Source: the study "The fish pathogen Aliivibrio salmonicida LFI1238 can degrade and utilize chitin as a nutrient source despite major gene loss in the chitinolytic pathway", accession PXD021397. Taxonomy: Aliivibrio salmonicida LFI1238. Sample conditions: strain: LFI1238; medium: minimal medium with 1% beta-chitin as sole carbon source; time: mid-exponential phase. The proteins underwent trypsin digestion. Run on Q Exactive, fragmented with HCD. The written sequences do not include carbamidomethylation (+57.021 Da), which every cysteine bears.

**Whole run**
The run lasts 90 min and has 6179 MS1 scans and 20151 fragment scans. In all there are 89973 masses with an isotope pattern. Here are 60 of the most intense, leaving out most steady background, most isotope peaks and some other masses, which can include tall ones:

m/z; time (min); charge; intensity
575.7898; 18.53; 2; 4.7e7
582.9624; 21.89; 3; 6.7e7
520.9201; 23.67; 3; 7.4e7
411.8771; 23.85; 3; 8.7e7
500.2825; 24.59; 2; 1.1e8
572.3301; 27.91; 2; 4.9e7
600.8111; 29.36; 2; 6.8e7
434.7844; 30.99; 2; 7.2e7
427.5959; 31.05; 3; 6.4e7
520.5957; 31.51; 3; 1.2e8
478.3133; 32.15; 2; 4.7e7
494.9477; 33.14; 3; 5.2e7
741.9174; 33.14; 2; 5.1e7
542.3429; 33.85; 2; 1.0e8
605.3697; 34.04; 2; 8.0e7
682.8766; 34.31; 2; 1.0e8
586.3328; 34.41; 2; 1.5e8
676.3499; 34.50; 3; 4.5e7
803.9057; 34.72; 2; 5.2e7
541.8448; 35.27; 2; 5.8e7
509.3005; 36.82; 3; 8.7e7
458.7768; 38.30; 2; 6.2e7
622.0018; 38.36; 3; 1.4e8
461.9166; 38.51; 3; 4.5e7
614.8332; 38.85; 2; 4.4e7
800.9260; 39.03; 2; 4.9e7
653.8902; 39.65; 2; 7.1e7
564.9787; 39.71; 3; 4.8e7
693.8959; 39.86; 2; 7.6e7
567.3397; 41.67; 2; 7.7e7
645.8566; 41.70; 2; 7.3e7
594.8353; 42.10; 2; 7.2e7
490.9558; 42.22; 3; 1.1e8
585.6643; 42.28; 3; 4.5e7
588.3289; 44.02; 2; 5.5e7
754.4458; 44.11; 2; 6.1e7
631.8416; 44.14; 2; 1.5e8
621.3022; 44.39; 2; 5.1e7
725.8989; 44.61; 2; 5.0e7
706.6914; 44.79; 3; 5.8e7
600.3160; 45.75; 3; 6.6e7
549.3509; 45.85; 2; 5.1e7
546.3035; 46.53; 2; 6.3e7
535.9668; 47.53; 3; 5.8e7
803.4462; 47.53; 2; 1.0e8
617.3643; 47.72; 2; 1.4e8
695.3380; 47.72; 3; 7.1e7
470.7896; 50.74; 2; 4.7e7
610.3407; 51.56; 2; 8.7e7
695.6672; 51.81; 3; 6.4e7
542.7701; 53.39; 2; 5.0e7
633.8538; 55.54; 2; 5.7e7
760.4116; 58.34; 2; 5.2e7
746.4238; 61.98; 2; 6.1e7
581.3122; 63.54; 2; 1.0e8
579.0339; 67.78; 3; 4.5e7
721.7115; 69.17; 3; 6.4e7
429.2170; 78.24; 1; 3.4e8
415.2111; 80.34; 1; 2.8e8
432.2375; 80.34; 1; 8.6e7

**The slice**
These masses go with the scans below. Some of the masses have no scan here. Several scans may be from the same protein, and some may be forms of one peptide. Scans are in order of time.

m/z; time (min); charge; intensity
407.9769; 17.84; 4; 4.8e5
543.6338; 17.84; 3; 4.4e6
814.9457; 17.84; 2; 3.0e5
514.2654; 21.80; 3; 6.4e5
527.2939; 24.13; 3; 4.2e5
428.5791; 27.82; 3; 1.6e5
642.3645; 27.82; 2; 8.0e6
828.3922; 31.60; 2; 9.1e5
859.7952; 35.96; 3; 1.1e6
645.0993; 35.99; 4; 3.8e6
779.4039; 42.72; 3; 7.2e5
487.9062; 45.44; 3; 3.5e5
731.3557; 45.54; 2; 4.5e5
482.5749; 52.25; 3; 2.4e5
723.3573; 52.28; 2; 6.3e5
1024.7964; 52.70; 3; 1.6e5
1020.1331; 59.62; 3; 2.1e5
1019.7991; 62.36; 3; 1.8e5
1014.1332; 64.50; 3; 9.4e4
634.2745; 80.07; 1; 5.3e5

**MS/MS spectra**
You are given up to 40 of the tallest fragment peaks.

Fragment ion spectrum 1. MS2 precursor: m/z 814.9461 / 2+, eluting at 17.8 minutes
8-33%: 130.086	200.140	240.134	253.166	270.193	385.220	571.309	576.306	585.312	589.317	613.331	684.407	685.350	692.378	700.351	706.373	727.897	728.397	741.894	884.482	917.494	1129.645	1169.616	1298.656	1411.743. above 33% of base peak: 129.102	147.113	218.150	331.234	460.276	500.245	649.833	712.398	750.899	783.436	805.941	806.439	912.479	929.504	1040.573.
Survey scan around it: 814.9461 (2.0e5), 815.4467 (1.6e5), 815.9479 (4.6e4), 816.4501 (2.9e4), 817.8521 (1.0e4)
Fragment ions: 147.113 = y1, 218.150 = y2, 331.234 = y3, 460.276 = y4, 589.317 = y5, 917.494 = y8, 1129.645 = y10, 270.193 = b2, 385.220 = b3, 500.245 = b4, 613.331 = b5, 712.398 = b6, 783.436 = b7, 912.479 = b8, 1040.573 = b9, 1169.616 = b10, 585.312 = b10^2, 1298.656 = b11, 649.833 = b11^2, 1411.743 = b12, 706.373 = b12^2, 741.894 = b13^2, 129.102 = y1-H2O, 130.086 = y1-NH3, 200.140 = y2-H2O, 571.309 = y5-H2O, 253.166 = b2-NH3, 576.306 = b10-H2O^2, 684.407 = a6, 884.482 = a8, 805.941 = precursor-H2O^2, 806.439 = precursor-NH3^2
Call: IRDDLVAEKEELAK [99%]
From: Phosphoenolpyruvate-protein phosphotransferase (ptsI, B6EJR1)

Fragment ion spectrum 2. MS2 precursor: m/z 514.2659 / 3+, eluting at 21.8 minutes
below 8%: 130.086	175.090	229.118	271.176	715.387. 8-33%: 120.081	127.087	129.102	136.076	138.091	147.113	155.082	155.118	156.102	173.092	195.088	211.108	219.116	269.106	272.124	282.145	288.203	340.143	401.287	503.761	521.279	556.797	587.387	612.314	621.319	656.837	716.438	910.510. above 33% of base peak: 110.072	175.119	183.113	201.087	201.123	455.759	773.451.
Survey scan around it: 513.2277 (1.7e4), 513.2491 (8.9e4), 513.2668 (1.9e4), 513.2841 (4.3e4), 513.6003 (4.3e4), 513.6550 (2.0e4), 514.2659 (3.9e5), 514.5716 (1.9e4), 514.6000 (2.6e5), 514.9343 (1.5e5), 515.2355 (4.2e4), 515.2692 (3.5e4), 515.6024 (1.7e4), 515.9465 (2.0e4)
Fragment ions: 175.119 = y1, 288.203 = y2, 401.287 = y3, 587.387 = y5, 773.451 = y7, 910.510 = y8, 455.759 = y8^2, 521.279 = y9^2, 556.797 = y10^2, 621.319 = y11^2, 656.837 = y12^2, 229.118 = b2, 271.176 = y2-NH3, 612.314 = y11-H2O^2, 211.108 = b2-H2O, 282.145 = b3-H2O, 201.123 = a2, 173.092 = int(AE-CO), 195.088 = int(HG), 201.087 = int(AE), 269.106 = int(MH), 272.124 = int(AEA), 340.143 = int(AMH), 110.072 = immonium H
Call: EVAEAMHGESVIIR [99%]
From: Phosphoenolpyruvate-protein phosphotransferase (ptsI, B6EJR1)

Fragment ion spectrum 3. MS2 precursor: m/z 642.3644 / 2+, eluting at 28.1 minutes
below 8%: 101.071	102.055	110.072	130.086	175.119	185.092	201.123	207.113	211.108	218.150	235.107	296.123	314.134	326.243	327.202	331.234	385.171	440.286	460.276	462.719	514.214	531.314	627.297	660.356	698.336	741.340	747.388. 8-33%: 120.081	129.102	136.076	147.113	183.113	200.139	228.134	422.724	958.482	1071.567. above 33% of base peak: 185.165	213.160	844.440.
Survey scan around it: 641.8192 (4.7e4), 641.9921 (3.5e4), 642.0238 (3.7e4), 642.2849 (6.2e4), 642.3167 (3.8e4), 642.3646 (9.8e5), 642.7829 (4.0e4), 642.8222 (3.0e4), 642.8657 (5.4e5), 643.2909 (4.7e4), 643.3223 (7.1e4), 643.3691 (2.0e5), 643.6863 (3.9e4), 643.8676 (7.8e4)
Fragment ions: 147.113 = y1, 218.150 = y2, 331.234 = y3, 460.276 = y4, 531.314 = y5, 660.356 = y6, 747.388 = y7, 844.440 = y8, 422.724 = y8^2, 958.482 = y9, 1071.567 = y10, 213.160 = b2, 326.243 = b3, 440.286 = b4, 129.102 = y1-H2O, 130.086 = y1-NH3, 200.139 = y2-H2O, 201.123 = y2-NH3, 185.165 = a2, 185.092 = int(PS), 228.134 = int(IN), 296.123 = int(PSE-H2O), 314.134 = int(PSE), 327.202 = int(VIN), 385.171 = int(PSEA), 514.214 = int(PSEAE), 627.297 = int(PSEAEL), 102.055 = immonium E
Call: IVINPSEAELAK [99%]
From: Phosphoenolpyruvate-protein phosphotransferase (ptsI, B6EJR1)

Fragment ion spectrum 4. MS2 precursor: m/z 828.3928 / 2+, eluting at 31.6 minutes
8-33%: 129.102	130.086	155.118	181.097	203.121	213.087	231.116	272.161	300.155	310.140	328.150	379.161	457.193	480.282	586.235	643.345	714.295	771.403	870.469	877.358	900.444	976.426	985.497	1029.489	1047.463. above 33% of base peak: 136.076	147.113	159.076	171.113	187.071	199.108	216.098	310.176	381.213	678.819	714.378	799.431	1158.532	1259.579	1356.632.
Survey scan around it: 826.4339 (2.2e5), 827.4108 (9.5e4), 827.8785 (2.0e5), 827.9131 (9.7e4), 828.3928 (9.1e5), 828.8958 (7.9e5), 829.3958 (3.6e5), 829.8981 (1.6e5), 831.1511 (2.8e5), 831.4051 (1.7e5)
Fragment ions: 147.113 = y1, 310.176 = y2, 381.213 = y3, 480.282 = y4, 643.345 = y5, 771.403 = y6, 900.444 = y7, 1029.489 = y8, 1158.532 = y9, 1259.579 = y10, 1356.632 = y11, 678.819 = y11^2, 187.071 = b2, 300.155 = b3, 129.102 = y1-H2O, 130.086 = y1-NH3, 159.076 = a2, 272.161 = a3, 171.113 = int(VA), 181.097 = int(PT-H2O), 199.108 = int(PT), 310.140 = int(PTE-H2O), 328.150 = int(PTE), 457.193 = int(PTEE), 586.235 = int(PTEEE), 714.295 = int(PTEEEQ), 136.076 = immonium Y
Call: DALPTEEEQYVAYK [99%]
From: Phosphoenolpyruvate-protein phosphotransferase (ptsI, B6EJR1)

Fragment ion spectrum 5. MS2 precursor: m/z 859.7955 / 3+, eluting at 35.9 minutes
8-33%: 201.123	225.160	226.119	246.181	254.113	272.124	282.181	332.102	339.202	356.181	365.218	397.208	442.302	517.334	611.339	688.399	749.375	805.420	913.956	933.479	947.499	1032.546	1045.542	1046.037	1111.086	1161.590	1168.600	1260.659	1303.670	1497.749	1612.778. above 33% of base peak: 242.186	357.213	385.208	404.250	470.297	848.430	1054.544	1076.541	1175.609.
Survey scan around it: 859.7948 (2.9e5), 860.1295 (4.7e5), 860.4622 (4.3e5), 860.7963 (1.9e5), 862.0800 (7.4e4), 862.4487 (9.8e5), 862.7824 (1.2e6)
Fragment ions: 246.181 = y2, 404.250 = y4, 517.334 = y5, 688.399 = y7, 848.430 = y8, 947.499 = y9, 1076.541 = y10, 1175.609 = y11, 1303.670 = y12, 1497.749 = y14, 749.375 = y14^2, 1612.778 = y15, 913.956 = y17^2, 1054.544 = y20^2, 1111.086 = y21^2, 1168.600 = y22^2, 242.186 = b2, 357.213 = b3, 470.297 = b4, 1045.542 = y20-H2O^2, 1046.037 = y20-NH3^2, 225.160 = b2-NH3, 339.202 = b3-H2O, 442.302 = a4, 201.123 = int(TV), 282.181 = int(LPA), 332.102 = int(CGN), 397.208 = int(DLPA), 611.339 = int(PAITLD)
Call: LKDLPAITLDGHQVEVCGNIGTVK [99%]
From: Phosphoenolpyruvate-protein phosphotransferase (ptsI, B6EJR1)

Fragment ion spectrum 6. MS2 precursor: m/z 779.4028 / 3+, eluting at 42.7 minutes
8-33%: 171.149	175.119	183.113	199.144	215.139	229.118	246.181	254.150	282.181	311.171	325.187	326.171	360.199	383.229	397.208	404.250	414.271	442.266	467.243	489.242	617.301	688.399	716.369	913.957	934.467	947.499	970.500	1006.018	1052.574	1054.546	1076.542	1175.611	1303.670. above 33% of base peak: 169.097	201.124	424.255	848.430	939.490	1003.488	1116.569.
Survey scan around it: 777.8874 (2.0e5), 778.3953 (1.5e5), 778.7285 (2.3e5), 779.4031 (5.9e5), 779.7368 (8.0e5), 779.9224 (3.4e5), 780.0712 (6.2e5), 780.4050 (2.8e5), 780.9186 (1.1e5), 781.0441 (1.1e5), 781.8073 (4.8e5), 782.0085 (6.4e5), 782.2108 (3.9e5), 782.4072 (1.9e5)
Against scan 5, the neutral mass is about 241.18 Da lighter. The peaks in common include scan 5's y7, y8, y9, y10, y11, y12, y17^2 and y20^2. Shifted by that mass: scan 5's b4 to 229.118 (b2 here).
Fragment ions: 246.181 = y2, 404.250 = y4, 688.399 = y7, 848.430 = y8, 947.499 = y9, 1076.542 = y10, 1175.611 = y11, 1303.670 = y12, 913.957 = y17^2, 970.500 = y18^2, 1006.018 = y19^2, 1054.546 = y20^2, 229.118 = b2, 326.171 = b3, 397.208 = b4, 201.124 = a2, 169.097 = int(PA), 215.139 = int(IT), 282.181 = int(LPA), 383.229 = int(PAIT)
Call: DLPAITLDGHQVEVCGNIGTVK [99%]
From: Phosphoenolpyruvate-protein phosphotransferase (ptsI, B6EJR1)

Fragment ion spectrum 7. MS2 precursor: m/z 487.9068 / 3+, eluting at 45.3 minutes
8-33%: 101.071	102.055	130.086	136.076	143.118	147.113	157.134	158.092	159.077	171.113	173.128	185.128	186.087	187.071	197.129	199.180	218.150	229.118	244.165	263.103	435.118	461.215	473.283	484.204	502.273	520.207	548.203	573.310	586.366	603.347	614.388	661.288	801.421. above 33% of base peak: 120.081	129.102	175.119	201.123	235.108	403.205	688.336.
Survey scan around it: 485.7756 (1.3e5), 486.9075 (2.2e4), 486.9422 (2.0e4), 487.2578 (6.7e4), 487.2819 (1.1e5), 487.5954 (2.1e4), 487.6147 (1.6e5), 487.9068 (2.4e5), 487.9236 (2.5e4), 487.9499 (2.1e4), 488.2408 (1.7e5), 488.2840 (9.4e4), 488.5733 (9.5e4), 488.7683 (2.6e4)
Fragment ions: 175.119 = y1, 403.205 = y3, 502.273 = y4, 573.310 = y5, 688.336 = y6, 801.421 = y7, 435.118 = b4, 548.203 = b5, 661.288 = b6, 158.092 = y1-NH3, 484.204 = b5-CH4SO, 520.207 = a5
Call: N[Deamidated]GDM[Oxidation]LILDAVNNR [95%]
From: Phosphoenolpyruvate-protein phosphotransferase (ptsI, B6EJR1)

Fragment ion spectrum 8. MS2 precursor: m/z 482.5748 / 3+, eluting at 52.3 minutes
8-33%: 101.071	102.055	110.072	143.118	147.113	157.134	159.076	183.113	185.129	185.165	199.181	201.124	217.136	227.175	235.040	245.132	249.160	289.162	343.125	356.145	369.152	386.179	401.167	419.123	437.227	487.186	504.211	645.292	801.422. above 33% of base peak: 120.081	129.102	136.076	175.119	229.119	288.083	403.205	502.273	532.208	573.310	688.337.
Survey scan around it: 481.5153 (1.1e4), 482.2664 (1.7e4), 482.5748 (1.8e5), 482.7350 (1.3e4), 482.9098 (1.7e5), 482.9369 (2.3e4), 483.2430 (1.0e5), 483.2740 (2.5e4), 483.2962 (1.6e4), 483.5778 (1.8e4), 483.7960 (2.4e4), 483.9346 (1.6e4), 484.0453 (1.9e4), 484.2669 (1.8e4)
Against scan 7, the neutral mass is about 16.00 Da lighter. Recurring here: scan 7's y1, y3, y4, y5, y6 and y7. Shifted by that mass: scan 7's b4 to 419.123, b5 to 532.208, b6 to 645.292.
Fragment ions: 175.119 = y1, 289.162 = y2, 403.205 = y3, 502.273 = y4, 573.310 = y5, 688.337 = y6, 801.422 = y7, 288.083 = b3, 419.123 = b4, 532.208 = b5, 645.292 = b6, 386.179 = y3-NH3, 504.211 = a5, 199.181 = int(LI-CO), 201.124 = int(LD-CO), 217.136 = int(ML-CO), 227.175 = int(LI), 229.119 = int(LD), 245.132 = int(ML)
Call: N[Deamidated]GDMLILDAVNNR [98%]
From: Phosphoenolpyruvate-protein phosphotransferase (ptsI, B6EJR1)

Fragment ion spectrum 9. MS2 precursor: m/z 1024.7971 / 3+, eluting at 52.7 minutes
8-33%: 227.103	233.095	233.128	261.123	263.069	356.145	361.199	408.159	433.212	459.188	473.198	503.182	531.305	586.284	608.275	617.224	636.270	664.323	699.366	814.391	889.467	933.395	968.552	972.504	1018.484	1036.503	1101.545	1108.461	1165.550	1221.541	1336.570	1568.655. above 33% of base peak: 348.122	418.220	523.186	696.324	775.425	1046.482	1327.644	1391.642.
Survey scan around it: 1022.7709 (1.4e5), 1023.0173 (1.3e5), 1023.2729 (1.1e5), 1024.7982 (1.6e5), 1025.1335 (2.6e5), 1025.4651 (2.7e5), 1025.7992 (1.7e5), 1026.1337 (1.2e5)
Fragment ions: 361.199 = y2, 418.220 = y3, 531.305 = y4, 775.425 = y6, 889.467 = y7, 1036.503 = y8, 1165.550 = y9, 1391.642 = y11, 696.324 = y11^2, 233.095 = b2, 348.122 = b3, 933.395 = b9, 1046.482 = b10, 1568.655 = b14, 972.504 = y8-CH4SO, 1101.545 = y9-CH4SO, 1327.644 = y11-CH4SO, 664.323 = y11-CH4SO^2, 1018.484 = a10, 227.103 = int(PE), 233.128 = int(PY-CO), 261.123 = int(PY), 263.069 = int(M[Oxidation]D), 356.145 = int(PEE), 408.159 = int(PYM[Oxidation]), 503.182 = int(PEEM[Oxidation]), 523.186 = int(PYM[Oxidation]D), 617.224 = int(PEEM[Oxidation]N), 636.270 = int(PYM[Oxidation]DL)
Call: TMDIGGDKDLPYM[Oxidation]DLPEEM[Oxidation]NPFLGWR [99%]
From: Phosphoenolpyruvate-protein phosphotransferase (ptsI, B6EJR1)

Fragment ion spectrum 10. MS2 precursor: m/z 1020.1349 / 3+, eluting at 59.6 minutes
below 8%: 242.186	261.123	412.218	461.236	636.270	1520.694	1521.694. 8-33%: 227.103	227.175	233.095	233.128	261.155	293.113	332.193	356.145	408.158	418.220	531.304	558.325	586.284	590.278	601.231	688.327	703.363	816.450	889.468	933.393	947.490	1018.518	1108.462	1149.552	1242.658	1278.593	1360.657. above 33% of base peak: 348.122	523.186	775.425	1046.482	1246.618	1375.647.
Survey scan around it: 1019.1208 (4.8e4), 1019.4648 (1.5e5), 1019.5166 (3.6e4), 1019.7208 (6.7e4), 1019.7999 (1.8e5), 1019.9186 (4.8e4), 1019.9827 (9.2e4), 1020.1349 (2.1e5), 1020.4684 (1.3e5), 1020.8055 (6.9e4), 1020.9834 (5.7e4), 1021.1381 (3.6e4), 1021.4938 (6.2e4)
Fragment ions: 418.220 = y3, 531.304 = y4, 775.425 = y6, 889.468 = y7, 1149.552 = y9, 1278.593 = y10, 1375.647 = y11, 688.327 = y11^2, 233.095 = b2, 348.122 = b3, 933.393 = b9, 1046.482 = b10, 227.103 = int(PE), 233.128 = int(PY-CO), 261.123 = int(PY), 356.145 = int(PEE), 408.158 = int(PYM[Oxidation]), 523.186 = int(PYM[Oxidation]D), 601.231 = int(PEEMN), 636.270 = int(PYM[Oxidation]DL)
Call: TMDIGGDKDLPYM[Oxidation]DLPEEMNPFLGWR selected as M+2 [90%]
From: Phosphoenolpyruvate-protein phosphotransferase (ptsI, B6EJR1)

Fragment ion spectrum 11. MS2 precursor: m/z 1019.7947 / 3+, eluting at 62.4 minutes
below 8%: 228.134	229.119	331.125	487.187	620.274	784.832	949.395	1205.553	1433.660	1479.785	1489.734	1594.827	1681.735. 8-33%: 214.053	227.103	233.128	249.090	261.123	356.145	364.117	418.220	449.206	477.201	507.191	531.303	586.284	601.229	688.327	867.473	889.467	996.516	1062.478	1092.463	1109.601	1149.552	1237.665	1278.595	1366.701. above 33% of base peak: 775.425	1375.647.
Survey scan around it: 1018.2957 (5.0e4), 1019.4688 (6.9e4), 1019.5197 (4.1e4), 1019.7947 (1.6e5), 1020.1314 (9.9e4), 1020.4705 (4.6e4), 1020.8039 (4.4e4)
Fragment ions: 418.220 = y3, 531.303 = y4, 775.425 = y6, 889.467 = y7, 1149.552 = y9, 1278.595 = y10, 1375.647 = y11, 688.327 = y11^2, 249.090 = b2, 364.117 = b3, 477.201 = b4, 949.395 = b9, 1062.478 = b10, 784.832 = b14^2, 1681.735 = b15, 449.206 = a4, 227.103 = int(PE), 228.134 = int(IGG), 229.119 = int(DI), 233.128 = int(PY-CO), 261.123 = int(PY), 356.145 = int(PEE), 487.187 = int(PEEM), 507.191 = int(PYMD), 601.229 = int(PEEMN), 620.274 = int(PYMDL)
Call: TM[Oxidation]DIGGDKDLPYMDLPEEMNPFLGWR selected as M+1 [90%]
From: Phosphoenolpyruvate-protein phosphotransferase (ptsI, B6EJR1)

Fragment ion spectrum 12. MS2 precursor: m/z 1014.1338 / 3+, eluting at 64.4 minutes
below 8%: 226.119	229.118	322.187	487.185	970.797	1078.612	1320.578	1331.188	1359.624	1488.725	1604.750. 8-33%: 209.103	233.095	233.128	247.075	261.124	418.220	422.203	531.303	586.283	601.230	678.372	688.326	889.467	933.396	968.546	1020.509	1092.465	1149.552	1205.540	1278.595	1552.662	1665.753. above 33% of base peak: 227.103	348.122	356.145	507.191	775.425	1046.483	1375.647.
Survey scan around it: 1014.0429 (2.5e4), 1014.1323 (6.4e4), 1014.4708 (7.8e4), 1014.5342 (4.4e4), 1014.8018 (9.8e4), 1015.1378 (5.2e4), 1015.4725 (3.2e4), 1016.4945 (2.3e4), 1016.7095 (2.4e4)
Against scan 9, the neutral mass is about 31.99 Da lighter. The peaks in common include scan 9's b2, b3, b9, b10, y3, y4, y6 and y7.
Fragment ions: 418.220 = y3, 531.303 = y4, 678.372 = y5, 775.425 = y6, 889.467 = y7, 1020.509 = y8, 1149.552 = y9, 1278.595 = y10, 1375.647 = y11, 688.326 = y11^2, 1488.725 = y12, 233.095 = b2, 348.122 = b3, 933.396 = b9, 1046.483 = b10, 1552.662 = b14, 1665.753 = b15, 227.103 = int(PE), 229.118 = int(DI), 233.128 = int(PY-CO), 247.075 = int(MD), 261.124 = int(PY), 356.145 = int(PEE), 487.185 = int(PEEM), 507.191 = int(PYMD), 601.230 = int(PEEMN)
Call: TMDIGGDKDLPYMDLPEEMNPFLGWR [99%]
From: Phosphoenolpyruvate-protein phosphotransferase (ptsI, B6EJR1)

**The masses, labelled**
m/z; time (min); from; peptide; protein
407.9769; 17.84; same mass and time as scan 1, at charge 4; IRDDLVAEKEELAK; ptsI
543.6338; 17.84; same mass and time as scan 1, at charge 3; IRDDLVAEKEELAK; ptsI
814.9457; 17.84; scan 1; IRDDLVAEKEELAK; ptsI
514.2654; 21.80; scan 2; EVAEAMHGESVIIR; ptsI
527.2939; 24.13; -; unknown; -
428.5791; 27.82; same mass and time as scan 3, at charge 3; IVINPSEAELAK; ptsI
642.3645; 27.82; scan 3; IVINPSEAELAK; ptsI
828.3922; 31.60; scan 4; DALPTEEEQYVAYK; ptsI
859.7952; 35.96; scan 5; LKDLPAITLDGHQVEVCGNIGTVK; ptsI
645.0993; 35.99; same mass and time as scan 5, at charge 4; LKDLPAITLDGHQVEVCGNIGTVK; ptsI
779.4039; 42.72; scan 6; DLPAITLDGHQVEVCGNIGTVK; ptsI
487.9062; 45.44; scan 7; N[Deamidated]GDM[Oxidation]LILDAVNNR; ptsI
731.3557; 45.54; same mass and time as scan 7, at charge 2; N[Deamidated]GDM[Oxidation]LILDAVNNR; ptsI
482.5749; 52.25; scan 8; N[Deamidated]GDMLILDAVNNR; ptsI
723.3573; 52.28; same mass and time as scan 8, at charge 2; N[Deamidated]GDMLILDAVNNR; ptsI
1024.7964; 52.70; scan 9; TMDIGGDKDLPYM[Oxidation]DLPEEM[Oxidation]NPFLGWR; ptsI
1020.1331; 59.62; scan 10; TMDIGGDKDLPYM[Oxidation]DLPEEMNPFLGWR selected as M+2; ptsI
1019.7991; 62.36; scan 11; TM[Oxidation]DIGGDKDLPYMDLPEEMNPFLGWR selected as M+1; ptsI
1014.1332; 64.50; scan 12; TMDIGGDKDLPYMDLPEEMNPFLGWR; ptsI
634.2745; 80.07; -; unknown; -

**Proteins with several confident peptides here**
- Scans 1, 2, 3, 4, 5, 6, 7, 8, 9, 10, 11 and 12: 8 peptides of Phosphoenolpyruvate-protein phosphotransferase (ptsI, B6EJR1). These scans cover residues 214-238, 242-279 and 305-358 of its 574 residues.